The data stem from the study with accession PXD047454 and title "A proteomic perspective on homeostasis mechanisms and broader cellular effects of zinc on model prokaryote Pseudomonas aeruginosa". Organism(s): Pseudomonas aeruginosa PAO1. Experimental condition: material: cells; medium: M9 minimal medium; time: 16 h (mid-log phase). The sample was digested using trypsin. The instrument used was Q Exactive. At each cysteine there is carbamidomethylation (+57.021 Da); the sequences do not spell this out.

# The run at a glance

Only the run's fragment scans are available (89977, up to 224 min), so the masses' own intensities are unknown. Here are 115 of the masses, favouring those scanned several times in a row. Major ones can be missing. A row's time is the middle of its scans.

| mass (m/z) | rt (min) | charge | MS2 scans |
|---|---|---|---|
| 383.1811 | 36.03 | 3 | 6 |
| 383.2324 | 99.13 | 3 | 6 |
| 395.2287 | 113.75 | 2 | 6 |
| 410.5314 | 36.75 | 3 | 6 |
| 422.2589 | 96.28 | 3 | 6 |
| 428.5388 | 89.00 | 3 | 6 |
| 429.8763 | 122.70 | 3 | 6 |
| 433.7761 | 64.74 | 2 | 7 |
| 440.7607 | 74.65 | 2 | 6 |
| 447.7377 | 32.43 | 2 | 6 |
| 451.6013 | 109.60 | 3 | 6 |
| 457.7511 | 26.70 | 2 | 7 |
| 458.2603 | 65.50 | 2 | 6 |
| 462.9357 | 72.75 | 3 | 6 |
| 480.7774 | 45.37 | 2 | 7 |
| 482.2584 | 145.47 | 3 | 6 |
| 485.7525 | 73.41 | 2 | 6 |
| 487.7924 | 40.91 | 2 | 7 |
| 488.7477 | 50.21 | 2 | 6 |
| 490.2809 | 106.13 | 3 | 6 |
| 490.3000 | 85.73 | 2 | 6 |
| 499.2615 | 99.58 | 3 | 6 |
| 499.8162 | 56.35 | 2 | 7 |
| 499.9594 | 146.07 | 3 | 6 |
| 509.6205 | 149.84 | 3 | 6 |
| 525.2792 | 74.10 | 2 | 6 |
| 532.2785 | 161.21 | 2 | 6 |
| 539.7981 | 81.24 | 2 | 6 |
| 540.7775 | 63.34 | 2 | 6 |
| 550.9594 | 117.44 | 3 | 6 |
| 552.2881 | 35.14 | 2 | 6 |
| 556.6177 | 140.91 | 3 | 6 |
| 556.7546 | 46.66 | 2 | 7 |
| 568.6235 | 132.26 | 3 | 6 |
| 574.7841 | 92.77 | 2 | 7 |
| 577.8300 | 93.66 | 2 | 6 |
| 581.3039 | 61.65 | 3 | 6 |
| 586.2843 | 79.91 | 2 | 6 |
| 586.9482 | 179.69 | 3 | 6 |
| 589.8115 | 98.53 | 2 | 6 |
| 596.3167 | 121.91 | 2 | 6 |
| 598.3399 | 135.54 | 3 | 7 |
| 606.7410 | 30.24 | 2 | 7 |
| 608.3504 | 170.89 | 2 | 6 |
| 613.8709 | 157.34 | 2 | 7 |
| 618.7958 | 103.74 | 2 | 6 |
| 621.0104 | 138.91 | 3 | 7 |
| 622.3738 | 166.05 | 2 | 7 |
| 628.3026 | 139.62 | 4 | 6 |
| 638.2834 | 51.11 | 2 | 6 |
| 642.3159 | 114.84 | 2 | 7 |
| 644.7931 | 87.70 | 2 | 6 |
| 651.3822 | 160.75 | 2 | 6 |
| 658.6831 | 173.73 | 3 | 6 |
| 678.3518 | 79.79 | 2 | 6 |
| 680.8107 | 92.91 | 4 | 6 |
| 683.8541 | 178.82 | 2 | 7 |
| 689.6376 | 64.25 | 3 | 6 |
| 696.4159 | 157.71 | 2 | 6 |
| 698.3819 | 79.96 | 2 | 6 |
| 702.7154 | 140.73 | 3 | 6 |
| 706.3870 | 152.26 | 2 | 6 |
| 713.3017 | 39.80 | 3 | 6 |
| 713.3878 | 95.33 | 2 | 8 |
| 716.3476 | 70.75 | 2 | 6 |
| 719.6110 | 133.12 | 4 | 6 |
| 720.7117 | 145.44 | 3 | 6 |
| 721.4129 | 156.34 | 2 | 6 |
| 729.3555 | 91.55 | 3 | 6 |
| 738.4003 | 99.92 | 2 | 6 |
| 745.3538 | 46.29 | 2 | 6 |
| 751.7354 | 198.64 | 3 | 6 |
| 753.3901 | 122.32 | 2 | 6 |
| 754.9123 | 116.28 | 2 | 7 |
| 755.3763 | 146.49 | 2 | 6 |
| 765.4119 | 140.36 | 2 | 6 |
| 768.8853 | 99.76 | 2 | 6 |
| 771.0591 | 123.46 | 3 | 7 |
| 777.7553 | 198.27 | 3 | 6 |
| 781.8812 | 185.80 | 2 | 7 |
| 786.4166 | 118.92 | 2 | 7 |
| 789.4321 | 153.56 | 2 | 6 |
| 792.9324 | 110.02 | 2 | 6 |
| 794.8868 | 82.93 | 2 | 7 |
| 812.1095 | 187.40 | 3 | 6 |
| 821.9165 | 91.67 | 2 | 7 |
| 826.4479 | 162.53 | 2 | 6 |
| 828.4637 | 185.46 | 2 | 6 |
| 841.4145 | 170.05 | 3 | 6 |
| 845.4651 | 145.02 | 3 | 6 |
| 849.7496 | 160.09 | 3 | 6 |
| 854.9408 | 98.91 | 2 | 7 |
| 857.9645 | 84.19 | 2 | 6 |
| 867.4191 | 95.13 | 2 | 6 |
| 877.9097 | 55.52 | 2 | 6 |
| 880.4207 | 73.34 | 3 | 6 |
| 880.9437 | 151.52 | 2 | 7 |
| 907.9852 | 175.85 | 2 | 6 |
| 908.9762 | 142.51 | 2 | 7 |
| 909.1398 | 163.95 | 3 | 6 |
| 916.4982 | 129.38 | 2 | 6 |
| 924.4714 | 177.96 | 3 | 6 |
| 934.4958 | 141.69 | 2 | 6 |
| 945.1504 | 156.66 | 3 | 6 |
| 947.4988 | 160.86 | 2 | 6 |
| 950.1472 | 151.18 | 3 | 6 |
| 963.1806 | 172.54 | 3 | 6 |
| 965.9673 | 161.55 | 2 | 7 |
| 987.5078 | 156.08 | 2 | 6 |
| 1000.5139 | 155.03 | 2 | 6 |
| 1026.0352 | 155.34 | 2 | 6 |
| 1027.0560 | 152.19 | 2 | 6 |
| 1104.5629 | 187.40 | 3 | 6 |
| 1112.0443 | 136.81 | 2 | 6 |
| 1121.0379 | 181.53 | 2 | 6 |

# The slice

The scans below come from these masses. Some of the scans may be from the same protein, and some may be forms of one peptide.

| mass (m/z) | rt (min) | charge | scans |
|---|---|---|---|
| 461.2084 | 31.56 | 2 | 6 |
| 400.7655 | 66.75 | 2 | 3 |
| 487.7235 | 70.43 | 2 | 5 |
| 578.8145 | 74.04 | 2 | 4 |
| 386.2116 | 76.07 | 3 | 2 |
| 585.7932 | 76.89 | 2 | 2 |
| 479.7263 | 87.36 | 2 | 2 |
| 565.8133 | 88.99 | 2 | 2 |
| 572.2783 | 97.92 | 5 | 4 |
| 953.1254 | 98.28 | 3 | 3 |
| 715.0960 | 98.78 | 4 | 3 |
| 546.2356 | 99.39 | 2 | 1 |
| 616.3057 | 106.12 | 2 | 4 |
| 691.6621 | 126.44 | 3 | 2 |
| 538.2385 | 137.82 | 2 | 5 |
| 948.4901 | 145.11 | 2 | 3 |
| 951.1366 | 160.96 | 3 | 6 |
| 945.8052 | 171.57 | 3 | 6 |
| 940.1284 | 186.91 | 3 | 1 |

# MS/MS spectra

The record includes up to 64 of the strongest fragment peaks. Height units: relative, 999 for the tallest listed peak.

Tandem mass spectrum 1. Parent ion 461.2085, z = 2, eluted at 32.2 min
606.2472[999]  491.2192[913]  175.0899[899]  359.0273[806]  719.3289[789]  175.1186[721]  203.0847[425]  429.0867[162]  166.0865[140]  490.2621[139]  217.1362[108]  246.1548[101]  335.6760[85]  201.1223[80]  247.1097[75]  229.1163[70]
Candidate peptides:
- AMLDGSGDR (99%)
From: Pyruvate dehydrogenase E1 component (aceE, Q59637)
Identified fragments:
606.2472[999](y(6)+)  491.2192[913](y(5)+)  175.0899[899](a(2)+)  359.0273[806](unknown)  719.3289[789](y(7)+)  175.1186[721](y(1)+)  203.0847[425](b(2)+)  429.0867[162](unknown)  166.0865[140](unknown)  490.2621[139](unknown)  217.1362[108](unknown)  246.1548[101](unknown)  335.6760[85](unknown)  201.1223[80](int(LD-CO))  247.1097[75](unknown)  229.1163[70](int(LD))

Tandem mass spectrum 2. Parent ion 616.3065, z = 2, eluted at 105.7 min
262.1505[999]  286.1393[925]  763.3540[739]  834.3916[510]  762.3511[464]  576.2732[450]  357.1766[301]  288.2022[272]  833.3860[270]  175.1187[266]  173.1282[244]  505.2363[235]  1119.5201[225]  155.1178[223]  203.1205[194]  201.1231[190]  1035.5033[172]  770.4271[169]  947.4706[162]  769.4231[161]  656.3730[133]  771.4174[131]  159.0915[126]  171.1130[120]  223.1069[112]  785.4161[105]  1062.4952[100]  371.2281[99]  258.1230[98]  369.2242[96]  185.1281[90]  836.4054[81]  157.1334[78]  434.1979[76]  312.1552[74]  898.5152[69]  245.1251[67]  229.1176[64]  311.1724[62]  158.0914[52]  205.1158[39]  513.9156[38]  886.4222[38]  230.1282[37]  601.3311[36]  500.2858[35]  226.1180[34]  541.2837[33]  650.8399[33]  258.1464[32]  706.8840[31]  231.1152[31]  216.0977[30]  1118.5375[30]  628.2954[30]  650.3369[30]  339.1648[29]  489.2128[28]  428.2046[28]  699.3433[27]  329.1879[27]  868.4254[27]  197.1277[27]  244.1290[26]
Candidate peptides:
- IGDLAWAAGDSR (99%)
From: Pyruvate dehydrogenase E1 component (aceE, Q59637)
Identified fragments:
262.1505[999](y(2)+)  286.1393[925](b(3)+)  763.3540[739](unknown)  834.3916[510](unknown)  762.3511[464](y(7)+)  576.2732[450](y(6)+)  357.1766[301](int(GDLA))  288.2022[272](unknown)  833.3860[270](y(8)+)  175.1187[266](y(1)+)  173.1282[244](unknown)  505.2363[235](y(5)+)  1119.5201[225](unknown)  155.1178[223](unknown)  203.1205[194](unknown)  201.1231[190](int(DL-CO))  1035.5033[172](unknown)  770.4271[169](unknown)  947.4706[162](unknown)  769.4231[161](unknown)  656.3730[133](unknown)  771.4174[131](unknown)  159.0915[126](Imm-W)  171.1130[120](b(2)+)  223.1069[112](unknown)  785.4161[105](unknown)  1062.4952[100](unknown)  371.2281[99](unknown)  258.1230[98](int(AW))  369.2242[96](unknown)  185.1281[90](int(LA))  836.4054[81](unknown)  157.1334[78](int(LA-CO))  434.1979[76](y(4)+)  312.1552[74](unknown)  898.5152[69](unknown)  245.1251[67](y(2)-NH3+)  229.1176[64](int(DL))  311.1724[62](unknown)  158.0914[52](y(1)-NH3+)  205.1158[39](unknown)  513.9156[38](unknown)  886.4222[38](unknown)  230.1282[37](int(AW-CO))  601.3311[36](unknown)  500.2858[35](unknown)  226.1180[34](unknown)  541.2837[33](unknown)  650.8399[33](unknown)  258.1464[32](a(3)+)  706.8840[31](unknown)  231.1152[31](unknown)  216.0977[30](unknown)  1118.5375[30](unknown)  628.2954[30](unknown)  650.3369[30](unknown)  339.1648[29](unknown)  489.2128[28](unknown)  428.2046[28](unknown)  699.3433[27](unknown)  329.1879[27](unknown)  868.4254[27](unknown)  197.1277[27](unknown)  244.1290[26](unknown)

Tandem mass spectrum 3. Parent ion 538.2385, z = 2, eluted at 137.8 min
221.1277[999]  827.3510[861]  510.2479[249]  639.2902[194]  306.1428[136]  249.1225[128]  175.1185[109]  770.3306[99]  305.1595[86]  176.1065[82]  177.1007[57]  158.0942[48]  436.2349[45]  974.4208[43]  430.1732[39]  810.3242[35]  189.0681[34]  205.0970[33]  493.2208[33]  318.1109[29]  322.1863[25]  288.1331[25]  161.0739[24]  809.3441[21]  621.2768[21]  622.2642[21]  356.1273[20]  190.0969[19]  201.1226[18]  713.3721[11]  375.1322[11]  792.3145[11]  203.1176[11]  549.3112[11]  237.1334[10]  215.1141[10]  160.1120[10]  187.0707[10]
Candidate peptides:
- TFGMEGMFR (99%)
From: Pyruvate dehydrogenase E1 component (aceE, Q59637)
Identified fragments:
221.1277[999](a(2)+)  827.3510[861](y(7)+)  510.2479[249](y(4)+)  639.2902[194](y(5)+)  306.1428[136](b(3)+)  249.1225[128](b(2)+)  175.1185[109](y(1)+)  770.3306[99](y(6)+)  305.1595[86](y(2)-NH3+)  176.1065[82](unknown)  177.1007[57](int(FG-CO))  158.0942[48](y(1)-NH3+)  436.2349[45](unknown)  974.4208[43](y(8)+)  430.1732[39](unknown)  810.3242[35](y(7)-NH3+)  189.0681[34](int(GM))  205.0970[33](int(FG))  493.2208[33](y(4)-NH3+)  318.1109[29](int(GME))  322.1863[25](y(2)+)  288.1331[25](b(3)-H2O+)  161.0739[24](int(GM-CO))  809.3441[21](y(7)-H2O+)  621.2768[21](y(5)-H2O+)  622.2642[21](y(5)-NH3+)  356.1273[20](unknown)  190.0969[19](unknown)  201.1226[18](unknown)  713.3721[11](unknown)  375.1322[11](int(GMEG))  792.3145[11](unknown)  203.1176[11](unknown)  549.3112[11](unknown)  237.1334[10](unknown)  215.1141[10](unknown)  160.1120[10](unknown)  187.0707[10](int(EG))

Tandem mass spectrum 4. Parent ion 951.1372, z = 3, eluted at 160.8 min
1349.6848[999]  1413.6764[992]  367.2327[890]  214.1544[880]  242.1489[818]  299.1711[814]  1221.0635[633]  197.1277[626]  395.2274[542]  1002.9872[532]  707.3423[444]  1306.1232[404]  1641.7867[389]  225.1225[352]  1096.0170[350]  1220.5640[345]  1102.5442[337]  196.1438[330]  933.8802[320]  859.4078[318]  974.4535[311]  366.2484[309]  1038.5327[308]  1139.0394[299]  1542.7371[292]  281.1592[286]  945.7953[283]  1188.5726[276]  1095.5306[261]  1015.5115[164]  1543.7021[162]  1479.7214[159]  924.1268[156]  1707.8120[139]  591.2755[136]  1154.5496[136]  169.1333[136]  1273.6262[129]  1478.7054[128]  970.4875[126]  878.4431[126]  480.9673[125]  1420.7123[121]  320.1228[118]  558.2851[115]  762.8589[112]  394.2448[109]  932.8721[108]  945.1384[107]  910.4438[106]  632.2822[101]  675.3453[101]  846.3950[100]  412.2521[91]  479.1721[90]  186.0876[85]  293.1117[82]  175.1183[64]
Candidate peptides:
- QLGIYSSVGQLYEPVDKDQVM(ox)FYR (99%)
From: Pyruvate dehydrogenase E1 component (aceE, Q59637)
Identified fragments:
1349.6848[999](y(11)-CH4SO+)  1413.6764[992](y(11)+)  367.2327[890](unknown)  214.1544[880](a(2)+)  242.1489[818](b(2)+)  299.1711[814](b(3)+)  1221.0635[633](y(20)++ 13C)  197.1277[626](int(PV))  395.2274[542](b(4)-NH3+)  1002.9872[532](unknown)  707.3423[444](y(11)++)  1306.1232[404](unknown)  1641.7867[389](y(13)-CH4SO+)  225.1225[352](b(2)-NH3+)  1096.0170[350](unknown)  1220.5640[345](y(20)++)  1102.5442[337](y(8)+)  196.1438[330](unknown)  933.8802[320](unknown)  859.4078[318](y(6)+)  974.4535[311](unknown)  366.2484[309](unknown)  1038.5327[308](y(8)-CH4SO+)  1139.0394[299](y(19)++)  1542.7371[292](y(12)+)  281.1592[286](b(3)-H2O+)  945.7953[283](unknown)  1188.5726[276](y(20)-CH4SO++)  1095.5306[261](y(18)++)  1015.5115[164](b(10)-H2O+)  1543.7021[162](unknown)  1479.7214[159](unknown)  924.1268[156](unknown)  1707.8120[139](unknown)  591.2755[136](unknown)  1154.5496[136](unknown)  169.1333[136](int(PV-CO))  1273.6262[129](unknown)  1478.7054[128](unknown)  970.4875[126](unknown)  878.4431[126](unknown)  480.9673[125](unknown)  1420.7123[121](b(13)-H2O+)  320.1228[118](unknown)  558.2851[115](b(5)-NH3+)  762.8589[112](y(12)-H2O++)  394.2448[109](b(4)-H2O+)  932.8721[108](unknown)  945.1384[107](prec-H2O+++)  910.4438[106](y(7)-CH4SO+)  632.2822[101](y(4)+)  675.3453[101](y(11)-CH4SO++)  846.3950[100](unknown)  412.2521[91](b(4)+)  479.1721[90](unknown)  186.0876[85](int(GQ))  293.1117[82](int(YE))  175.1183[64](y(1)+)

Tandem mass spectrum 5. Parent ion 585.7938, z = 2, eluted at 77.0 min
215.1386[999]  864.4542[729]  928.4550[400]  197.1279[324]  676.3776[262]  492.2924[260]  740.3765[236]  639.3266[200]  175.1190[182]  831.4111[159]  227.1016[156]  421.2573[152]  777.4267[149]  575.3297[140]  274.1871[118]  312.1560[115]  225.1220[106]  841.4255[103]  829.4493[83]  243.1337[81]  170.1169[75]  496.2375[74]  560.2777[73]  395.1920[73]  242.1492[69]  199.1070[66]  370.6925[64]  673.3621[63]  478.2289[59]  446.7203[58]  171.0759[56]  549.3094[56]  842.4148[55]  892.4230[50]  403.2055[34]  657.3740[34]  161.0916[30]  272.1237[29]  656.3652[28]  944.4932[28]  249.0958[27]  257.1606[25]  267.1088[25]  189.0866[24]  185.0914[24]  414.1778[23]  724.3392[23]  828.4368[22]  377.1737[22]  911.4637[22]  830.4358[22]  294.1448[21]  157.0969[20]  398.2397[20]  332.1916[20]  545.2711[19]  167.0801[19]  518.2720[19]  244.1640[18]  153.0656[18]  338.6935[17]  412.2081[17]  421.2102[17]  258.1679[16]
Candidate peptides:
- EISTTM(ox)AFVR (99%)
From: Pyruvate dehydrogenase E1 component (aceE, Q59637)
Identified fragments:
215.1386[999](a(2)+)  864.4542[729](y(8)-CH4SO+)  928.4550[400](y(8)+)  197.1279[324](unknown)  676.3776[262](y(6)-CH4SO+)  492.2924[260](y(4)+)  740.3765[236](y(6)+)  639.3266[200](y(5)+)  175.1190[182](y(1)+)  831.4111[159](unknown)  227.1016[156](unknown)  421.2573[152](y(3)+)  777.4267[149](y(7)-CH4SO+)  575.3297[140](y(5)-CH4SO+)  274.1871[118](y(2)+)  312.1560[115](b(3)-H2O+)  225.1220[106](b(2)-H2O+)  841.4255[103](y(7)+)  829.4493[83](unknown)  243.1337[81](b(2)+)  170.1169[75](unknown)  496.2375[74](unknown)  560.2777[73](unknown)  395.1920[73](unknown)  242.1492[69](unknown)  199.1070[66](unknown)  370.6925[64](y(6)++)  673.3621[63](unknown)  478.2289[59](unknown)  446.7203[58](unknown)  171.0759[56](int(ST-H2O))  549.3094[56](unknown)  842.4148[55](unknown)  892.4230[50](unknown)  403.2055[34](unknown)  657.3740[34](unknown)  161.0916[30](int(ST-CO))  272.1237[29](unknown)  656.3652[28](unknown)  944.4932[28](unknown)  249.0958[27](unknown)  257.1606[25](y(2)-NH3+)  267.1088[25](unknown)  189.0866[24](int(ST))  185.0914[24](unknown)  414.1778[23](unknown)  724.3392[23](unknown)  828.4368[22](unknown)  377.1737[22](unknown)  911.4637[22](unknown)  830.4358[22](unknown)  294.1448[21](unknown)  157.0969[20](unknown)  398.2397[20](unknown)  332.1916[20](unknown)  545.2711[19](unknown)  167.0801[19](unknown)  518.2720[19](unknown)  244.1640[18](unknown)  153.0656[18](unknown)  338.6935[17](y(6)-CH4SO++)  412.2081[17](y(7)-H2O++)  421.2102[17](y(7)++)  258.1679[16](unknown)
Probable co-eluting peptide: GAIVGVIGGNGAGK (2+), giving 242.15 is b(3)+, 332.19 is y(4)+, 398.24 is b(5)+, 560.28 is y(7)+, 673.36 is y(8)+, 829.45 is y(10)+

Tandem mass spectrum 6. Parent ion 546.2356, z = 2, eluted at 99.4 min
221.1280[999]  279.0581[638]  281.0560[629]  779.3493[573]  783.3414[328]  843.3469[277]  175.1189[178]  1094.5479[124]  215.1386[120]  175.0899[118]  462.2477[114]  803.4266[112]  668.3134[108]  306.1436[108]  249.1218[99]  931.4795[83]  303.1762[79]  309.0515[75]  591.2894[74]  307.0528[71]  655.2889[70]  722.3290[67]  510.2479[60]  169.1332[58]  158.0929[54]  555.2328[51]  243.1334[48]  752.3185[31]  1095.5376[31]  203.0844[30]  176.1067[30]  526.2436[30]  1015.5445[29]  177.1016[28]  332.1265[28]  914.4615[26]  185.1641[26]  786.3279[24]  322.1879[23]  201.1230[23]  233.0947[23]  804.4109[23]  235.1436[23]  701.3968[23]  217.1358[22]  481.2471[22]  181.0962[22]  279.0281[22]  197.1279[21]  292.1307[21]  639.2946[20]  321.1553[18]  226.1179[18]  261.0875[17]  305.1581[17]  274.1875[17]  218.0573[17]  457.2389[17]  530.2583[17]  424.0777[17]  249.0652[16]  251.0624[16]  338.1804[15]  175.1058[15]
Relative to scan 3, the neutral mass is about 15.99 Da heavier. The peaks in common include scan 3's b(2)+, b(3)+, y(1)+, y(2)+, y(4)+ and y(5)+. Moved by the same mass: that scan's y(6)+ to 786.33, y(7)+ to 843.35.
Candidate peptides:
- TFGM(ox)EGMFR (80%)
- TFGMEGM(ox)FR (15%)
The site of the modification is ambiguous.
From: Pyruvate dehydrogenase E1 component (aceE, Q59637)
Identified fragments for the leading candidate:
221.1280[999](a(2)+)  279.0581[638](unknown)  281.0560[629](unknown)  779.3493[573](y(7)-CH4SO+)  783.3414[328](unknown)  843.3469[277](y(7)+)  175.1189[178](y(1)+)  1094.5479[124](unknown)  215.1386[120](unknown)  175.0899[118](unknown)  462.2477[114](unknown)  803.4266[112](unknown)  668.3134[108](unknown)  306.1436[108](b(3)+)  249.1218[99](b(2)+)  931.4795[83](unknown)  303.1762[79](unknown)  309.0515[75](unknown)  591.2894[74](unknown)  307.0528[71](unknown)  655.2889[70](unknown)  722.3290[67](y(6)-CH4SO+)  510.2479[60](y(4)+)  169.1332[58](unknown)  158.0929[54](y(1)-NH3+)  555.2328[51](unknown)  243.1334[48](unknown)  752.3185[31](unknown)  1095.5376[31](unknown)  203.0844[30](unknown)  176.1067[30](unknown)  526.2436[30](unknown)  1015.5445[29](unknown)  177.1016[28](unknown)  332.1265[28](unknown)  914.4615[26](unknown)  185.1641[26](unknown)  786.3279[24](y(6)+)  322.1879[23](y(2)+)  201.1230[23](unknown)  233.0947[23](unknown)  804.4109[23](unknown)  235.1436[23](unknown)  701.3968[23](unknown)  217.1358[22](unknown)  481.2471[22](unknown)  181.0962[22](unknown)  279.0281[22](unknown)  197.1279[21](unknown)  292.1307[21](unknown)  639.2946[20](y(5)+)  321.1553[18](unknown)  226.1179[18](unknown)  261.0875[17](unknown)  305.1581[17](y(2)-NH3+)  274.1875[17](unknown)  218.0573[17](unknown)  457.2389[17](unknown)  530.2583[17](unknown)  424.0777[17](unknown)  249.0652[16](unknown)  251.0624[16](unknown)  338.1804[15](unknown)  175.1058[15](unknown)

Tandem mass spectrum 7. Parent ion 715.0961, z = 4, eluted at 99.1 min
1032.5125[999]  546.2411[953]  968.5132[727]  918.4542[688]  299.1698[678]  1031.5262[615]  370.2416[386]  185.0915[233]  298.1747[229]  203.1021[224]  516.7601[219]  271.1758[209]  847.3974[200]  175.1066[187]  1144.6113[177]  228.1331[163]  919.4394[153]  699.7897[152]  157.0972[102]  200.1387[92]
Candidate peptides:
- TTLNGEGLQHEDGHSHLLASTIPNCR (90%)
From: Pyruvate dehydrogenase E1 component (aceE, Q59637)
Identified fragments:
1032.5125[999](unknown)  546.2411[953](y(4)+)  968.5132[727](unknown)  918.4542[688](unknown)  299.1698[678](int(GLQ))  1031.5262[615](y(9)+)  370.2416[386](unknown)  185.0915[233](b(2)-H2O+)  298.1747[229](b(3)-H2O+)  203.1021[224](b(2)+)  516.7601[219](unknown)  271.1758[209](unknown)  847.3974[200](unknown)  175.1066[187](a(2)+)  1144.6113[177](y(10)+)  228.1331[163](int(LN))  919.4394[153](y(25)+++)  699.7897[152](unknown)  157.0972[102](unknown)  200.1387[92](int(LN-CO))

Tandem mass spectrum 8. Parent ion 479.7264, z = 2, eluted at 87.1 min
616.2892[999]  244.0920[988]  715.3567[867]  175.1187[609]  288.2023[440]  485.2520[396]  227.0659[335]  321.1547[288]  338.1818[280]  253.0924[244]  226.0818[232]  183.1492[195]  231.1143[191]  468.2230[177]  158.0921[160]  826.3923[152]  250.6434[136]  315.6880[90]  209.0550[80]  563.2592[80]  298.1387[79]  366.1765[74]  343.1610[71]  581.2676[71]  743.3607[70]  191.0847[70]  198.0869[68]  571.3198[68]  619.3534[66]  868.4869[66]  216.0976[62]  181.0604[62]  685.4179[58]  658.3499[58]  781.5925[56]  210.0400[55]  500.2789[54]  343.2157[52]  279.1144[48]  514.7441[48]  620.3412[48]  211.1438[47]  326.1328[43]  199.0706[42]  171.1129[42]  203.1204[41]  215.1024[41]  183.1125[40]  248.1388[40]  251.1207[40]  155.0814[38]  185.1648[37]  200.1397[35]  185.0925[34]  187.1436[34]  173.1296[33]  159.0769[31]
Candidate peptides:
- DQVMFYR (99%)
From: Pyruvate dehydrogenase E1 component (aceE, Q59637)
Identified fragments:
616.2892[999](y(4)+)  244.0920[988](b(2)+)  715.3567[867](y(5)+)  175.1187[609](y(1)+)  288.2023[440](unknown)  485.2520[396](y(3)+)  227.0659[335](b(2)-NH3+)  321.1547[288](y(2)-NH3+)  338.1818[280](y(2)+)  253.0924[244](unknown)  226.0818[232](b(2)-H2O+)  183.1492[195](unknown)  231.1143[191](int(VM))  468.2230[177](y(3)-NH3+)  158.0921[160](y(1)-NH3+)  826.3923[152](y(6)-NH3+)  250.6434[136](unknown)  315.6880[90](unknown)  209.0550[80](unknown)  563.2592[80](unknown)  298.1387[79](unknown)  366.1765[74](unknown)  343.1610[71](b(3)+)  581.2676[71](unknown)  743.3607[70](unknown)  191.0847[70](unknown)  198.0869[68](unknown)  571.3198[68](unknown)  619.3534[66](unknown)  868.4869[66](unknown)  216.0976[62](a(2)+)  181.0604[62](unknown)  685.4179[58](unknown)  658.3499[58](unknown)  781.5925[56](unknown)  210.0400[55](unknown)  500.2789[54](unknown)  343.2157[52](unknown)  279.1144[48](int(MF))  514.7441[48](unknown)  620.3412[48](unknown)  211.1438[47](unknown)  326.1328[43](b(3)-NH3+)  199.0706[42](unknown)  171.1129[42](unknown)  203.1204[41](int(VM-CO))  215.1024[41](unknown)  183.1125[40](unknown)  248.1388[40](unknown)  251.1207[40](int(MF-CO))  155.0814[38](unknown)  185.1648[37](unknown)  200.1397[35](unknown)  185.0925[34](unknown)  187.1436[34](unknown)  173.1296[33](unknown)  159.0769[31](unknown)

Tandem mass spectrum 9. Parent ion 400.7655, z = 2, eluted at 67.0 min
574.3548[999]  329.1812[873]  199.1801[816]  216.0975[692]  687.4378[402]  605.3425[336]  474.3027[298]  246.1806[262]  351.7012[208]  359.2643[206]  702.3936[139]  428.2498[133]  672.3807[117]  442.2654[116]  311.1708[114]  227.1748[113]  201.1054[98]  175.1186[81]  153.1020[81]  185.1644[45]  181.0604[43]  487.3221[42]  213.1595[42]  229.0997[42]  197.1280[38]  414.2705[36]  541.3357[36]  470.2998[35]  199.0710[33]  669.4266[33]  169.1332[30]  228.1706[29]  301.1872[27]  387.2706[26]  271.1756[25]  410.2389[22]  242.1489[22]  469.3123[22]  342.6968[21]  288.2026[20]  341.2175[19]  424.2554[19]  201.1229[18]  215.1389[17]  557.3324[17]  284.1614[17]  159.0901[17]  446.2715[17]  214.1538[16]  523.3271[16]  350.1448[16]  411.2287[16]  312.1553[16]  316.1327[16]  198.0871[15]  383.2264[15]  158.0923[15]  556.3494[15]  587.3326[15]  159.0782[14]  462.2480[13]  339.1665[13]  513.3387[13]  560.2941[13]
Candidate peptides:
- IISQLVK (99%)
From: Pyruvate dehydrogenase E1 component (aceE, Q59637)
Identified fragments:
574.3548[999](y(5)+)  329.1812[873](int(ISQ))  199.1801[816](a(2)+)  216.0975[692](int(SQ))  687.4378[402](y(6)+)  605.3425[336](unknown)  474.3027[298](unknown)  246.1806[262](y(2)+)  351.7012[208](unknown)  359.2643[206](y(3)+)  702.3936[139](unknown)  428.2498[133](int(SQLV))  672.3807[117](unknown)  442.2654[116](b(4)+)  311.1708[114](int(ISQ-H2O))  227.1748[113](b(2)+)  201.1054[98](unknown)  175.1186[81](unknown)  153.1020[81](unknown)  185.1644[45](int(LV-CO))  181.0604[43](unknown)  487.3221[42](y(4)+)  213.1595[42](int(LV))  229.0997[42](unknown)  197.1280[38](unknown)  414.2705[36](a(4)+)  541.3357[36](unknown)  470.2998[35](y(4)-NH3+)  199.0710[33](unknown)  669.4266[33](y(6)-H2O+)  169.1332[30](unknown)  228.1706[29](y(2)-H2O+)  301.1872[27](unknown)  387.2706[26](unknown)  271.1756[25](unknown)  410.2389[22](unknown)  242.1489[22](int(QL))  469.3123[22](y(4)-H2O+)  342.6968[21](unknown)  288.2026[20](unknown)  341.2175[19](int(QLV))  424.2554[19](b(4)-H2O+)  201.1229[18](int(IS))  215.1389[17](unknown)  557.3324[17](y(5)-NH3+)  284.1614[17](unknown)  159.0901[17](unknown)  446.2715[17](unknown)  214.1538[16](int(QL-CO))  523.3271[16](unknown)  350.1448[16](unknown)  411.2287[16](unknown)  312.1553[16](unknown)  316.1327[16](unknown)  198.0871[15](int(SQ-H2O))  383.2264[15](unknown)  158.0923[15](unknown)  556.3494[15](y(5)-H2O+)  587.3326[15](unknown)  159.0782[14](unknown)  462.2480[13](unknown)  339.1665[13](unknown)  513.3387[13](unknown)  560.2941[13](unknown)

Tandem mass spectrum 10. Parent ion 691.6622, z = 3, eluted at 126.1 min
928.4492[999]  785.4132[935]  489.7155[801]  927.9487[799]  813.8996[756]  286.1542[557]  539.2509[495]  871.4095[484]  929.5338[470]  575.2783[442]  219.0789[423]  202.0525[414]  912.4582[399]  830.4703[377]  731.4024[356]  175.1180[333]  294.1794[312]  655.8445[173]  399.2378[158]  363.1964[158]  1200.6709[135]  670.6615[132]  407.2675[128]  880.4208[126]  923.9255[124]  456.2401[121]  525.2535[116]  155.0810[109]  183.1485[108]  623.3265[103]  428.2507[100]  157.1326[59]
Candidate peptides:
- AM(ox)LDGSGDREISTTMAFVR (90%)
From: Pyruvate dehydrogenase E1 component (aceE, Q59637)
Identified fragments:
928.4492[999](y(17)++ 13C)  785.4132[935](unknown)  489.7155[801](unknown)  927.9487[799](y(17)++)  813.8996[756](y(15)++)  286.1542[557](unknown)  539.2509[495](unknown)  871.4095[484](y(16)++)  929.5338[470](unknown)  575.2783[442](unknown)  219.0789[423](b(2)+)  202.0525[414](unknown)  912.4582[399](y(8)+)  830.4703[377](unknown)  731.4024[356](unknown)  175.1180[333](y(1)+)  294.1794[312](unknown)  655.8445[173](y(11)++)  399.2378[158](unknown)  363.1964[158](unknown)  1200.6709[135](unknown)  670.6615[132](unknown)  407.2675[128](unknown)  880.4208[126](unknown)  923.9255[124](unknown)  456.2401[121](unknown)  525.2535[116](unknown)  155.0810[109](b(2)-CH4SO+)  183.1485[108](unknown)  623.3265[103](y(5)+)  428.2507[100](unknown)  157.1326[59](unknown)

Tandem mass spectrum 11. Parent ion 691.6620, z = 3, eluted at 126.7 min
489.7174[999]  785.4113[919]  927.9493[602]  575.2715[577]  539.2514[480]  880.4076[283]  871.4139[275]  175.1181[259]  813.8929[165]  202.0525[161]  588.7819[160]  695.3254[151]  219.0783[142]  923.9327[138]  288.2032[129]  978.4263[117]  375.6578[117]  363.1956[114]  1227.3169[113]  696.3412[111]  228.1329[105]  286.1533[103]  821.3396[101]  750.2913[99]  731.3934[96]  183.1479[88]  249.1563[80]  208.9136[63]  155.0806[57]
The same precursor as scan 10. The peaks in common include scan 10's b(2)+, y(1)+, y(15)++, y(16)++ and y(17)++.
Candidate peptides:
- AM(ox)LDGSGDREISTTMAFVR (60%)
From: Pyruvate dehydrogenase E1 component (aceE, Q59637), if the peptide is right
Identified fragments:
489.7174[999](unknown)  785.4113[919](unknown)  927.9493[602](y(17)++)  575.2715[577](unknown)  539.2514[480](unknown)  880.4076[283](unknown)  871.4139[275](y(16)++)  175.1181[259](y(1)+)  813.8929[165](y(15)++)  202.0525[161](unknown)  588.7819[160](unknown)  695.3254[151](unknown)  219.0783[142](b(2)+)  923.9327[138](unknown)  288.2032[129](unknown)  978.4263[117](unknown)  375.6578[117](unknown)  363.1956[114](unknown)  1227.3169[113](unknown)  696.3412[111](unknown)  228.1329[105](unknown)  286.1533[103](unknown)  821.3396[101](unknown)  750.2913[99](unknown)  731.3934[96](unknown)  183.1479[88](unknown)  249.1563[80](unknown)  208.9136[63](unknown)  155.0806[57](b(2)-CH4SO+)
Probable co-eluting peptide: ERPDHDIDVVIPIPDTSR (3+), giving 363.20 is y(3)+, 575.27 is y(5)+, 785.41 is y(7)+, 978.43 is b(8)+

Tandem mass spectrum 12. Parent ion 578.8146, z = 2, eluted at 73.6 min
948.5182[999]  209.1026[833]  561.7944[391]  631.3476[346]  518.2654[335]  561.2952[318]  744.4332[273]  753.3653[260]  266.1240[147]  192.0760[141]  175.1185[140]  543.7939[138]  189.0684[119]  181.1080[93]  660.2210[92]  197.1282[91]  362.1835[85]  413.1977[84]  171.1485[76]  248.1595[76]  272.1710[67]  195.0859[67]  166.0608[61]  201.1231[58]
Candidate peptides:
- AHGFLIGGTAGR (99%)
From: Pyruvate dehydrogenase E1 component (aceE, Q59637)
Identified fragments:
948.5182[999](y(10)+)  209.1026[833](b(2)+)  561.7944[391](unknown)  631.3476[346](y(7)+)  518.2654[335](y(6)+)  561.2952[318](unknown)  744.4332[273](y(8)+)  753.3653[260](unknown)  266.1240[147](b(3)+)  192.0760[141](unknown)  175.1185[140](y(1)+)  543.7939[138](unknown)  189.0684[119](unknown)  181.1080[93](a(2)+)  660.2210[92](unknown)  197.1282[91](unknown)  362.1835[85](unknown)  413.1977[84](unknown)  171.1485[76](unknown)  248.1595[76](unknown)  272.1710[67](unknown)  195.0859[67](int(HG))  166.0608[61](unknown)  201.1231[58](unknown)

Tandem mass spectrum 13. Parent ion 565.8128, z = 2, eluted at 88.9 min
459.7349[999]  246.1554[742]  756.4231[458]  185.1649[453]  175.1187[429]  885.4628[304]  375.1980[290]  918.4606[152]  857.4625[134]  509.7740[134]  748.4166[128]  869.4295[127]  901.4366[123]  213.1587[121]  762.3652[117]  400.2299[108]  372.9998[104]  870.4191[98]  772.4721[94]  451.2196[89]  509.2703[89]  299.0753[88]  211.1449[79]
Candidate peptides:
- IVPIVPDEAR and a sodium ion in place of a proton (+21.982 Da), position not fixed by the fragments (90%)
From: Pyruvate dehydrogenase E1 component (aceE, Q59637)
Identified fragments:
459.7349[999](y(8)++)  246.1554[742](y(2)+)  756.4231[458](b(7)+)  185.1649[453](a(2)+)  175.1187[429](y(1)+)  885.4628[304](b(8)+)  375.1980[290](y(3)+)  918.4606[152](y(8)+)  857.4625[134](unknown)  509.7740[134](unknown)  748.4166[128](unknown)  869.4295[127](unknown)  901.4366[123](y(8)-NH3+)  213.1587[121](b(2)+)  762.3652[117](unknown)  400.2299[108](unknown)  372.9998[104](unknown)  870.4191[98](unknown)  772.4721[94](unknown)  451.2196[89](y(8)-NH3++)  509.2703[89](y(9)++)  299.0753[88](unknown)  211.1449[79](int(PI))

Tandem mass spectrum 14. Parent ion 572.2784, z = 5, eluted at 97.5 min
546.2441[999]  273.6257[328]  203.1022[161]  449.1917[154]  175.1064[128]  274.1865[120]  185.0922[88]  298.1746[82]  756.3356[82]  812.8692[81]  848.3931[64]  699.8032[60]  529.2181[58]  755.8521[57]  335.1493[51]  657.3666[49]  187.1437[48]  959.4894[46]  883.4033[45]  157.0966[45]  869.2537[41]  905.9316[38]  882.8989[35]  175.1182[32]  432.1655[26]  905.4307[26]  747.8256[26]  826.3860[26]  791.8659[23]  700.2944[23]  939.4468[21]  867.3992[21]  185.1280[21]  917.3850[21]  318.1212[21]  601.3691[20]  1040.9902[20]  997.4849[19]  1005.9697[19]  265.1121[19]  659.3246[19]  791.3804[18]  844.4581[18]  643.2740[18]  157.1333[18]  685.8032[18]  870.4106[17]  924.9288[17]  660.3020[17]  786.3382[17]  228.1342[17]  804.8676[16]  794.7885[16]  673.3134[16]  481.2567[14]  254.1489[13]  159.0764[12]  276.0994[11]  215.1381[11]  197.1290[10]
Candidate peptides:
- TTLNGEGLQHEDGHSHLLASTIPNCR (90%)
From: Pyruvate dehydrogenase E1 component (aceE, Q59637)
Identified fragments:
546.2441[999](y(4)+)  273.6257[328](y(4)++)  203.1022[161](b(2)+)  449.1917[154](y(3)+)  175.1064[128](a(2)+)  274.1865[120](unknown)  185.0922[88](b(2)-H2O+)  298.1746[82](b(3)-H2O+)  756.3356[82](unknown)  812.8692[81](unknown)  848.3931[64](unknown)  699.8032[60](unknown)  529.2181[58](y(4)-NH3+)  755.8521[57](unknown)  335.1493[51](y(2)+)  657.3666[49](unknown)  187.1437[48](int(TL-CO))  959.4894[46](unknown)  883.4033[45](unknown)  157.0966[45](unknown)  869.2537[41](unknown)  905.9316[38](unknown)  882.8989[35](unknown)  175.1182[32](y(1)+)  432.1655[26](y(3)-NH3+)  905.4307[26](unknown)  747.8256[26](unknown)  826.3860[26](unknown)  791.8659[23](unknown)  700.2944[23](unknown)  939.4468[21](unknown)  867.3992[21](unknown)  185.1280[21](int(LA))  917.3850[21](unknown)  318.1212[21](y(2)-NH3+)  601.3691[20](unknown)  1040.9902[20](b(20)-NH3++)  997.4849[19](unknown)  1005.9697[19](unknown)  265.1121[19](y(4)-NH3++)  659.3246[19](y(5)+)  791.3804[18](unknown)  844.4581[18](unknown)  643.2740[18](unknown)  157.1333[18](int(LA-CO))  685.8032[18](unknown)  870.4106[17](unknown)  924.9288[17](unknown)  660.3020[17](unknown)  786.3382[17](unknown)  228.1342[17](int(LN))  804.8676[16](unknown)  794.7885[16](unknown)  673.3134[16](b(7)+)  481.2567[14](unknown)  254.1489[13](unknown)  159.0764[12](int(AS))  276.0994[11](unknown)  215.1381[11](int(TL))  197.1290[10](int(TL-H2O))

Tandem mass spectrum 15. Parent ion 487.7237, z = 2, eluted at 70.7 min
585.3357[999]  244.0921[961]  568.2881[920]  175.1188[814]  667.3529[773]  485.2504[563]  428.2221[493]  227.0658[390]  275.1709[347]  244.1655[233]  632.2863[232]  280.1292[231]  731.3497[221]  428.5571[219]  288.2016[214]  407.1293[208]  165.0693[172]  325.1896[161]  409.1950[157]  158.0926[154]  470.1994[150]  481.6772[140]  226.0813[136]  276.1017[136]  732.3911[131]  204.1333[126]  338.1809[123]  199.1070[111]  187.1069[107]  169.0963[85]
Relative to scan 8, this peptide measures about 15.99 Da heavier. Recurring here: that scan's b(2)+, y(1)+, y(2)+ and y(3)+. Shifted by that mass: scan 8's y(4)+ to 632.29, y(5)+ to 731.35.
Candidate peptides:
- DQVM(ox)FYR (99%)
From: Pyruvate dehydrogenase E1 component (aceE, Q59637)
Identified fragments:
585.3357[999](unknown)  244.0921[961](b(2)+)  568.2881[920](y(4)-CH4SO+)  175.1188[814](y(1)+)  667.3529[773](y(5)-CH4SO+)  485.2504[563](y(3)+)  428.2221[493](unknown)  227.0658[390](b(2)-NH3+)  275.1709[347](unknown)  244.1655[233](unknown)  632.2863[232](y(4)+)  280.1292[231](unknown)  731.3497[221](y(5)+)  428.5571[219](unknown)  288.2016[214](unknown)  407.1293[208](unknown)  165.0693[172](unknown)  325.1896[161](unknown)  409.1950[157](unknown)  158.0926[154](y(1)-NH3+)  470.1994[150](unknown)  481.6772[140](unknown)  226.0813[136](b(2)-H2O+)  276.1017[136](unknown)  732.3911[131](unknown)  204.1333[126](unknown)  338.1809[123](y(2)+)  199.1070[111](unknown)  187.1069[107](unknown)  169.0963[85](unknown)

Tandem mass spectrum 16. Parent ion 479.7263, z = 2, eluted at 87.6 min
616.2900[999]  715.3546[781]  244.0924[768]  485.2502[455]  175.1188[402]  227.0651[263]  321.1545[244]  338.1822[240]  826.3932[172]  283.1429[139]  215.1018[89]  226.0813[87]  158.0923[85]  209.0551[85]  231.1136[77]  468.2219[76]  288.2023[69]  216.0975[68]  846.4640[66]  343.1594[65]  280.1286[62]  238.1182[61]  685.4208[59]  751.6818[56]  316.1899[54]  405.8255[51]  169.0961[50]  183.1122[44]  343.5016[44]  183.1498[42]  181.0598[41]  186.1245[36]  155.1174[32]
The same precursor as scan 8. Recurring here: that scan's b(2)+, b(3)+, y(1)+, y(2)+, y(3)+, y(4)+ and y(5)+.
Candidate peptides:
- DQVMFYR (99%)
From: Pyruvate dehydrogenase E1 component (aceE, Q59637)
Identified fragments:
616.2900[999](y(4)+)  715.3546[781](y(5)+)  244.0924[768](b(2)+)  485.2502[455](y(3)+)  175.1188[402](y(1)+)  227.0651[263](b(2)-NH3+)  321.1545[244](y(2)-NH3+)  338.1822[240](y(2)+)  826.3932[172](y(6)-NH3+)  283.1429[139](unknown)  215.1018[89](unknown)  226.0813[87](b(2)-H2O+)  158.0923[85](y(1)-NH3+)  209.0551[85](unknown)  231.1136[77](int(VM))  468.2219[76](y(3)-NH3+)  288.2023[69](unknown)  216.0975[68](a(2)+)  846.4640[66](unknown)  343.1594[65](b(3)+)  280.1286[62](unknown)  238.1182[61](unknown)  685.4208[59](unknown)  751.6818[56](unknown)  316.1899[54](unknown)  405.8255[51](unknown)  169.0961[50](unknown)  183.1122[44](unknown)  343.5016[44](unknown)  183.1498[42](unknown)  181.0598[41](unknown)  186.1245[36](unknown)  155.1174[32](unknown)

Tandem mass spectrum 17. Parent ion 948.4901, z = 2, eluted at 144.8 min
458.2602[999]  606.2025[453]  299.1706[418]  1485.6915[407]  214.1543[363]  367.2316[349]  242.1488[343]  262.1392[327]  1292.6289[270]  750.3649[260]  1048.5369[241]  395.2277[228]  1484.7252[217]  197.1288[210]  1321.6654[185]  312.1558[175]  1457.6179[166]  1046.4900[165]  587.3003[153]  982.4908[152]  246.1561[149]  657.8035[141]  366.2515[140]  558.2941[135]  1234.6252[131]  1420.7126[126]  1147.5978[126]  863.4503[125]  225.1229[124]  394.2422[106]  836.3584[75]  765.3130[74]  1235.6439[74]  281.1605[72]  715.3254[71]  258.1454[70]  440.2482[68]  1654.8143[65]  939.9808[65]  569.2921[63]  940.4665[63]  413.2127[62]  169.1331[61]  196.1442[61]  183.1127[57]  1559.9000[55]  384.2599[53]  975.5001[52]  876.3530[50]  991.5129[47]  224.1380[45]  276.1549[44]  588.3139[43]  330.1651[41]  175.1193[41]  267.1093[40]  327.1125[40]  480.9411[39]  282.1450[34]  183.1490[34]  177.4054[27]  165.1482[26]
Against scan 4, the neutral mass is about 955.42 Da lighter. Recurring here: scan 4's b(2)+ and b(3)+. Shifted by that mass: that scan's y(11)+ to 458.26 (y(4)+ here), y(12)+ to 587.30 (y(5)+ here).
Candidate peptides:
- QLGIYSSVGQLYEPVDK (99%)
From: Pyruvate dehydrogenase E1 component (aceE, Q59637)
Identified fragments:
458.2602[999](y(4)+)  606.2025[453](unknown)  299.1706[418](b(3)+)  1485.6915[407](unknown)  214.1543[363](a(2)+)  367.2316[349](unknown)  242.1488[343](b(2)+)  262.1392[327](y(2)+)  1292.6289[270](unknown)  750.3649[260](y(6)+)  1048.5369[241](y(9)+)  395.2277[228](b(4)-NH3+)  1484.7252[217](y(13)+)  197.1288[210](int(PV))  1321.6654[185](y(12)+)  312.1558[175](int(PVD))  1457.6179[166](unknown)  1046.4900[165](unknown)  587.3003[153](y(5)+)  982.4908[152](unknown)  246.1561[149](unknown)  657.8035[141](unknown)  366.2515[140](unknown)  558.2941[135](b(5)-NH3+)  1234.6252[131](y(11)+)  1420.7126[126](b(13)-H2O+)  1147.5978[126](y(10)+)  863.4503[125](y(7)+)  225.1229[124](b(2)-NH3+)  394.2422[106](b(4)-H2O+)  836.3584[75](unknown)  765.3130[74](unknown)  1235.6439[74](unknown)  281.1605[72](b(3)-H2O+)  715.3254[71](unknown)  258.1454[70](unknown)  440.2482[68](y(4)-H2O+)  1654.8143[65](y(15)+)  939.9808[65](prec-NH3++)  569.2921[63](y(5)-H2O+)  940.4665[63](unknown)  413.2127[62](unknown)  169.1331[61](int(PV-CO))  196.1442[61](unknown)  183.1127[57](unknown)  1559.9000[55](unknown)  384.2599[53](unknown)  975.5001[52](unknown)  876.3530[50](unknown)  991.5129[47](y(8)+)  224.1380[45](b(2)-H2O+)  276.1549[44](unknown)  588.3139[43](unknown)  330.1651[41](unknown)  175.1193[41](unknown)  267.1093[40](unknown)  327.1125[40](unknown)  480.9411[39](unknown)  282.1450[34](b(3)-NH3+)  183.1490[34](unknown)  177.4054[27](unknown)  165.1482[26](unknown)

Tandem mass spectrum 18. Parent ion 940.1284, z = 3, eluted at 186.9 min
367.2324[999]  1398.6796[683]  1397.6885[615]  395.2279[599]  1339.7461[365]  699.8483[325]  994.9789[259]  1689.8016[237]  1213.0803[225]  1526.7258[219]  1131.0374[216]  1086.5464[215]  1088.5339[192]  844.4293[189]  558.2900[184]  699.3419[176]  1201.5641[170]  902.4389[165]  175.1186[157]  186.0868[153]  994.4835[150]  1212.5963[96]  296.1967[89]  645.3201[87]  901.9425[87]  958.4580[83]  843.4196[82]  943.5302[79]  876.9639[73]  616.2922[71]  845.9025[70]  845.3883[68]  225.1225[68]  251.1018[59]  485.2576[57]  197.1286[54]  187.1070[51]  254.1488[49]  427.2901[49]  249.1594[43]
Relative to scan 8, the neutral mass is about 1859.93 Da heavier. Shared peaks include scan 8's y(1)+, y(3)+ and y(4)+.
Candidate peptides:
- (pyro)-QLGIYSSVGQLYEPVDKDQVMFYR (99%)
From: Pyruvate dehydrogenase E1 component (aceE, Q59637)
Identified fragments:
367.2324[999](a(4)+)  1398.6796[683](unknown)  1397.6885[615](y(11)+)  395.2279[599](b(4)+)  1339.7461[365](unknown)  699.8483[325](unknown)  994.9789[259](y(16)++ 13C)  1689.8016[237](y(13)+)  1213.0803[225](unknown)  1526.7258[219](y(12)+)  1131.0374[216](y(19)++)  1086.5464[215](y(8)+)  1088.5339[192](unknown)  844.4293[189](unknown)  558.2900[184](b(5)+)  699.3419[176](y(11)++)  1201.5641[170](y(9)+)  902.4389[165](y(14)++ 13C)  175.1186[157](y(1)+)  186.0868[153](int(GQ))  994.4835[150](y(16)++)  1212.5963[96](y(20)++)  296.1967[89](unknown)  645.3201[87](b(6)+)  901.9425[87](y(14)++)  958.4580[83](y(7)+)  843.4196[82](y(6)+)  943.5302[79](unknown)  876.9639[73](unknown)  616.2922[71](y(4)+)  845.9025[70](unknown)  845.3883[68](y(13)++)  225.1225[68](b(2)+)  251.1018[59](int(YS))  485.2576[57](y(3)+)  197.1286[54](a(2)+)  187.1070[51](int(SV))  254.1488[49](a(3)+)  427.2901[49](unknown)  249.1594[43](unknown)

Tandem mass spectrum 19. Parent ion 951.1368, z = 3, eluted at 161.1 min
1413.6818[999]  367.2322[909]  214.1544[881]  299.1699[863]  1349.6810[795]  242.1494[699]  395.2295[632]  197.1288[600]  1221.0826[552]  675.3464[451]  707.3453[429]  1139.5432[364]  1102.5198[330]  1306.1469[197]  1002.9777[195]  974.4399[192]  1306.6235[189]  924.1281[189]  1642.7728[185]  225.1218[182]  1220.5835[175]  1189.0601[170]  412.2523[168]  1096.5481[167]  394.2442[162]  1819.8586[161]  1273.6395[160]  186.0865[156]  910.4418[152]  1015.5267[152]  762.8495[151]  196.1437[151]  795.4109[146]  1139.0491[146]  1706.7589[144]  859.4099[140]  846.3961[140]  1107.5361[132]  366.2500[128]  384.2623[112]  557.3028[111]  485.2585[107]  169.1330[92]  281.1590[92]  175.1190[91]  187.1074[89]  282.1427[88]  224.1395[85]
The same precursor as scan 4 and at about the same time. The peaks in common include that scan's b(4)+, y(1)+, y(6)+, y(8)+, y(11)+, y(11)++, y(19)++ and y(20)++.
Candidate peptides:
- QLGIYSSVGQLYEPVDKDQVM(ox)FYR (90%)
From: Pyruvate dehydrogenase E1 component (aceE, Q59637)
Identified fragments:
1413.6818[999](y(11)+)  367.2322[909](unknown)  214.1544[881](a(2)+)  299.1699[863](b(3)+)  1349.6810[795](y(11)-CH4SO+)  242.1494[699](b(2)+)  395.2295[632](b(4)-NH3+)  197.1288[600](int(PV))  1221.0826[552](unknown)  675.3464[451](y(11)-CH4SO++)  707.3453[429](y(11)++)  1139.5432[364](y(19)++ 13C)  1102.5198[330](y(8)+)  1306.1469[197](unknown)  1002.9777[195](unknown)  974.4399[192](y(7)+)  1306.6235[189](unknown)  924.1281[189](unknown)  1642.7728[185](unknown)  225.1218[182](b(2)-NH3+)  1220.5835[175](y(20)++)  1189.0601[170](unknown)  412.2523[168](b(4)+)  1096.5481[167](unknown)  394.2442[162](b(4)-H2O+)  1819.8586[161](unknown)  1273.6395[160](unknown)  186.0865[156](int(GQ))  910.4418[152](y(7)-CH4SO+)  1015.5267[152](b(10)-H2O+)  762.8495[151](y(12)-H2O++)  196.1437[151](unknown)  795.4109[146](y(6)-CH4SO+)  1139.0491[146](y(19)++)  1706.7589[144](unknown)  859.4099[140](y(6)+)  846.3961[140](unknown)  1107.5361[132](unknown)  366.2500[128](unknown)  384.2623[112](a(4)+)  557.3028[111](b(5)-H2O+)  485.2585[107](y(3)+)  169.1330[92](int(PV-CO))  281.1590[92](b(3)-H2O+)  175.1190[91](y(1)+)  187.1074[89](int(SV))  282.1427[88](b(3)-NH3+)  224.1395[85](b(2)-H2O+)

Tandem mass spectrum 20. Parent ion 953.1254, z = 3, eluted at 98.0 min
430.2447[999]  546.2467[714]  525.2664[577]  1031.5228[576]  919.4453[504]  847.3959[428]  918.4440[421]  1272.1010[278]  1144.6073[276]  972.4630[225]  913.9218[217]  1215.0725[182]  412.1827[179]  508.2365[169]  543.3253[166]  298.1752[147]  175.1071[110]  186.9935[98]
Same neutral mass as scan 7, at another charge. Recurring here: scan 7's y(4)+, y(9)+, y(10)+ and y(25)+++.
Candidate peptides:
- TTLNGEGLQHEDGHSHLLASTIPNCR (60%)
From: Pyruvate dehydrogenase E1 component (aceE, Q59637), if the peptide is right
Identified fragments:
430.2447[999](unknown)  546.2467[714](y(4)+)  525.2664[577](unknown)  1031.5228[576](y(9)+)  919.4453[504](y(25)+++)  847.3959[428](y(7)+)  918.4440[421](y(8)+)  1272.1010[278](unknown)  1144.6073[276](y(10)+)  972.4630[225](y(17)++)  913.9218[217](b(17)++)  1215.0725[182](unknown)  412.1827[179](unknown)  508.2365[169](unknown)  543.3253[166](unknown)  298.1752[147](b(3)-H2O+)  175.1071[110](a(2)+)  186.9935[98](unknown)

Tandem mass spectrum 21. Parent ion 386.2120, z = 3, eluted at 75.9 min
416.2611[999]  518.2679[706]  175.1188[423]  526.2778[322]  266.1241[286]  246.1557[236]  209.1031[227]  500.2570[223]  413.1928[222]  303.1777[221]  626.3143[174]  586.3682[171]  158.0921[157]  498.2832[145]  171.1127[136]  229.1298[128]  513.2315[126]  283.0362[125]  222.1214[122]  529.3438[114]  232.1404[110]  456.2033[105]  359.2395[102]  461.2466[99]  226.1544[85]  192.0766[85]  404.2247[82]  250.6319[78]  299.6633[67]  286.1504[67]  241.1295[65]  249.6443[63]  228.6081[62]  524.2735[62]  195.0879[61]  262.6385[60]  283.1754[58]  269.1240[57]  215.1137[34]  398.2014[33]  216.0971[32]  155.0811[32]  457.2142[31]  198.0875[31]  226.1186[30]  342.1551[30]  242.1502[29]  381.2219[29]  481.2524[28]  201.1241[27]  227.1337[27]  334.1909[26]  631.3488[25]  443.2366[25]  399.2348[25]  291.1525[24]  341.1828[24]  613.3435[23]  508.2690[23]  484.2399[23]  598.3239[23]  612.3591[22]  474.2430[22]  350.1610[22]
Same neutral mass as scan 12, at another charge, but 2 min later. Recurring here: scan 12's b(2)+, b(3)+, y(1)+, y(6)+ and y(7)+.
Candidate peptides:
- AHGFLIGGTAGR (99%)
From: Pyruvate dehydrogenase E1 component (aceE, Q59637)
Identified fragments:
416.2611[999](unknown)  518.2679[706](y(6)+)  175.1188[423](y(1)+)  526.2778[322](b(5)+)  266.1241[286](b(3)+)  246.1557[236](unknown)  209.1031[227](b(2)+)  500.2570[223](y(6)-H2O+)  413.1928[222](b(4)+)  303.1777[221](y(3)+)  626.3143[174](unknown)  586.3682[171](unknown)  158.0921[157](y(1)-NH3+)  498.2832[145](a(5)+)  171.1127[136](int(IG))  229.1298[128](unknown)  513.2315[126](unknown)  283.0362[125](unknown)  222.1214[122](y(5)-H2O++)  529.3438[114](unknown)  232.1404[110](y(2)+)  456.2033[105](unknown)  359.2395[102](unknown)  461.2466[99](y(5)+)  226.1544[85](unknown)  192.0766[85](unknown)  404.2247[82](y(4)+)  250.6319[78](y(6)-H2O++)  299.6633[67](unknown)  286.1504[67](y(3)-NH3+)  241.1295[65](unknown)  249.6443[63](unknown)  228.6081[62](unknown)  524.2735[62](unknown)  195.0879[61](int(HG))  262.6385[60](unknown)  283.1754[58](unknown)  269.1240[57](unknown)  215.1137[34](y(2)-NH3+)  398.2014[33](unknown)  216.0971[32](int(GGT))  155.0811[32](unknown)  457.2142[31](unknown)  198.0875[31](int(GGT-H2O))  226.1186[30](unknown)  342.1551[30](int(HGF))  242.1502[29](unknown)  381.2219[29](unknown)  481.2524[28](unknown)  201.1241[27](unknown)  227.1337[27](unknown)  334.1909[26](unknown)  631.3488[25](y(7)+)  443.2366[25](y(5)-H2O+)  399.2348[25](unknown)  291.1525[24](unknown)  341.1828[24](unknown)  613.3435[23](y(7)-H2O+)  508.2690[23](b(5)-H2O+)  484.2399[23](unknown)  598.3239[23](unknown)  612.3591[22](unknown)  474.2430[22](unknown)  350.1610[22](unknown)

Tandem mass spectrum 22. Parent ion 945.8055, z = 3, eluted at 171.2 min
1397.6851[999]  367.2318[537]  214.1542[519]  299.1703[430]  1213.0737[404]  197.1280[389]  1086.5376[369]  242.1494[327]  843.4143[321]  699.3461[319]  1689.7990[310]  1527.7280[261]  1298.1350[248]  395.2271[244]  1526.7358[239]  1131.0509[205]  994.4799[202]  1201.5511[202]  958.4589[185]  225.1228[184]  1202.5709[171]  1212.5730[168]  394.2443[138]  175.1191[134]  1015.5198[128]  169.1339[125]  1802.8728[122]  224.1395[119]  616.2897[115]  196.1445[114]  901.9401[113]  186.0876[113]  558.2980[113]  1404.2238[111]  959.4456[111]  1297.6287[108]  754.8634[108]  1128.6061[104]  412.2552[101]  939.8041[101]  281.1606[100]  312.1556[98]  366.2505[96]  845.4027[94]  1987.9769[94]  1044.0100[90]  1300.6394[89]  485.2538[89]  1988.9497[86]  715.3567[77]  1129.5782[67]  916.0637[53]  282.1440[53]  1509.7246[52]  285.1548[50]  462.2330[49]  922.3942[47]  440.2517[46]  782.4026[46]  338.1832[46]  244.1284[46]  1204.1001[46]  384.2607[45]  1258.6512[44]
Compared with scan 19, this peptide measures about 15.99 Da lighter. Recurring here: scan 19's b(2)+, b(3)+, b(4)+, y(1)+ and y(3)+. Moved by the same mass, divided by the ion's charge: that scan's y(6)+ to 843.41, y(7)+ to 958.46, y(8)+ to 1086.54, y(11)+ to 1397.69, y(11)++ to 699.35.
Candidate peptides:
- QLGIYSSVGQLYEPVDKDQVMFYR (99%)
From: Pyruvate dehydrogenase E1 component (aceE, Q59637)
Identified fragments:
1397.6851[999](y(11)+)  367.2318[537](unknown)  214.1542[519](a(2)+)  299.1703[430](b(3)+)  1213.0737[404](y(20)++ 13C)  197.1280[389](int(PV))  1086.5376[369](y(8)+)  242.1494[327](b(2)+)  843.4143[321](y(6)+)  699.3461[319](y(11)++)  1689.7990[310](y(13)+)  1527.7280[261](y(12)+ 13C)  1298.1350[248](y(22)++ 13C)  395.2271[244](b(4)-NH3+)  1526.7358[239](y(12)+)  1131.0509[205](y(19)++)  994.4799[202](y(16)++)  1201.5511[202](y(9)+)  958.4589[185](y(7)+)  225.1228[184](b(2)-NH3+)  1202.5709[171](unknown)  1212.5730[168](y(20)++)  394.2443[138](b(4)-H2O+)  175.1191[134](y(1)+)  1015.5198[128](b(10)-H2O+)  169.1339[125](int(PV-CO))  1802.8728[122](y(14)+)  224.1395[119](b(2)-H2O+)  616.2897[115](y(4)+)  196.1445[114](unknown)  901.9401[113](y(14)++)  186.0876[113](int(GQ))  558.2980[113](b(5)-NH3+)  1404.2238[111](unknown)  959.4456[111](unknown)  1297.6287[108](y(22)++)  754.8634[108](y(12)-H2O++)  1128.6061[104](b(11)-H2O+)  412.2552[101](b(4)+)  939.8041[101](prec-H2O+++)  281.1606[100](b(3)-H2O+)  312.1556[98](int(PVD))  366.2505[96](unknown)  845.4027[94](y(13)++)  1987.9769[94](y(16)+)  1044.0100[90](y(17)++)  1300.6394[89](y(10)+)  485.2538[89](y(3)+)  1988.9497[86](unknown)  715.3567[77](y(5)+)  1129.5782[67](b(11)-NH3+)  916.0637[53](unknown)  282.1440[53](b(3)-NH3+)  1509.7246[52](y(12)-NH3+)  285.1548[50](int(VGQ))  462.2330[49](int(GQLY))  922.3942[47](unknown)  440.2517[46](int(PVDK))  782.4026[46](unknown)  338.1832[46](y(2)+)  244.1284[46](int(DK))  1204.1001[46](unknown)  384.2607[45](a(4)+)  1258.6512[44](unknown)

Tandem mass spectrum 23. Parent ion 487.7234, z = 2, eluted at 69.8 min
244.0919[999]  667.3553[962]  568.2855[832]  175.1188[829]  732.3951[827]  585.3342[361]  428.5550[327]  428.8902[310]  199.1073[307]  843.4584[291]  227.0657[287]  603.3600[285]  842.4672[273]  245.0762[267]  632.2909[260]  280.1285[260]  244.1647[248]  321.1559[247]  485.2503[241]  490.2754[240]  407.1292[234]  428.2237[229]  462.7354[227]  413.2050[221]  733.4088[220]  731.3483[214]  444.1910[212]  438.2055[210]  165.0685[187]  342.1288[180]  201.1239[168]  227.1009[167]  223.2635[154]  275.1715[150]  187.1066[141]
Same precursor as scan 15. The peaks in common include that scan's b(2)+, y(1)+, y(3)+, y(4)+ and y(5)+.
Candidate peptides:
- DQVM(ox)FYR (99%)
From: Pyruvate dehydrogenase E1 component (aceE, Q59637)
Identified fragments:
244.0919[999](b(2)+)  667.3553[962](y(5)-CH4SO+)  568.2855[832](y(4)-CH4SO+)  175.1188[829](y(1)+)  732.3951[827](unknown)  585.3342[361](unknown)  428.5550[327](unknown)  428.8902[310](unknown)  199.1073[307](unknown)  843.4584[291](unknown)  227.0657[287](b(2)-NH3+)  603.3600[285](unknown)  842.4672[273](unknown)  245.0762[267](unknown)  632.2909[260](y(4)+)  280.1285[260](unknown)  244.1647[248](unknown)  321.1559[247](y(2)-NH3+)  485.2503[241](y(3)+)  490.2754[240](unknown)  407.1292[234](unknown)  428.2237[229](unknown)  462.7354[227](unknown)  413.2050[221](unknown)  733.4088[220](unknown)  731.3483[214](y(5)+)  444.1910[212](unknown)  438.2055[210](unknown)  165.0685[187](unknown)  342.1288[180](unknown)  201.1239[168](unknown)  227.1009[167](unknown)  223.2635[154](unknown)  275.1715[150](unknown)  187.1066[141](unknown)

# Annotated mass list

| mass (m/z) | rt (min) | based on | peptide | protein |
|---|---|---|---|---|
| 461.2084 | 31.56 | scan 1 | AMLDGSGDR | aceE |
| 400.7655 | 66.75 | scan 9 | IISQLVK | aceE |
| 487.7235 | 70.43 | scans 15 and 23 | DQVM(ox)FYR | aceE |
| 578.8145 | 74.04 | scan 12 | AHGFLIGGTAGR | aceE |
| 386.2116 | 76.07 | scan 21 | AHGFLIGGTAGR | aceE |
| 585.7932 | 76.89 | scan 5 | EISTTM(ox)AFVR | aceE |
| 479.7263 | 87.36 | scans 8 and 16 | DQVMFYR | aceE |
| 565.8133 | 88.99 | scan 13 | IVPIVPDEAR + a sodium ion in place of a proton (+21.982 Da) (site open) | aceE |
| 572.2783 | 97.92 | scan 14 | TTLNGEGLQHEDGHSHLLASTIPNCR | aceE |
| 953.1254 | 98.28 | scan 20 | TTLNGEGLQHEDGHSHLLASTIPNCR (uncertain) | aceE, if the peptide is right |
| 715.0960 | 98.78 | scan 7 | TTLNGEGLQHEDGHSHLLASTIPNCR | aceE |
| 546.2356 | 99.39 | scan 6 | TFGM(ox)EGMFR (site uncertain) | aceE |
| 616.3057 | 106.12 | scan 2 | IGDLAWAAGDSR | aceE |
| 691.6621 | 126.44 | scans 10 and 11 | AM(ox)LDGSGDREISTTMAFVR | aceE |
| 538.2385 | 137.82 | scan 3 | TFGMEGMFR | aceE |
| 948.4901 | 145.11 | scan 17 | QLGIYSSVGQLYEPVDK | aceE |
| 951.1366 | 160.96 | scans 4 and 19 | QLGIYSSVGQLYEPVDKDQVM(ox)FYR | aceE |
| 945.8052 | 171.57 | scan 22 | QLGIYSSVGQLYEPVDKDQVMFYR | aceE |
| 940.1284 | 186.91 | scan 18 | (pyro)-QLGIYSSVGQLYEPVDKDQVMFYR | aceE |

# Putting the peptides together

- Scans 1, 2, 3, 4, 5, 6, 7, 8, 9, 10, 12, 13, 14, 15, 16, 17, 18, 19, 21, 22 and 23: 12 peptides of Pyruvate dehydrogenase E1 component (aceE, Q59637). These scans cover residues 476-501, 509-551 and 601-650 of its 882 residues. Scans 11 and 20 may belong here too.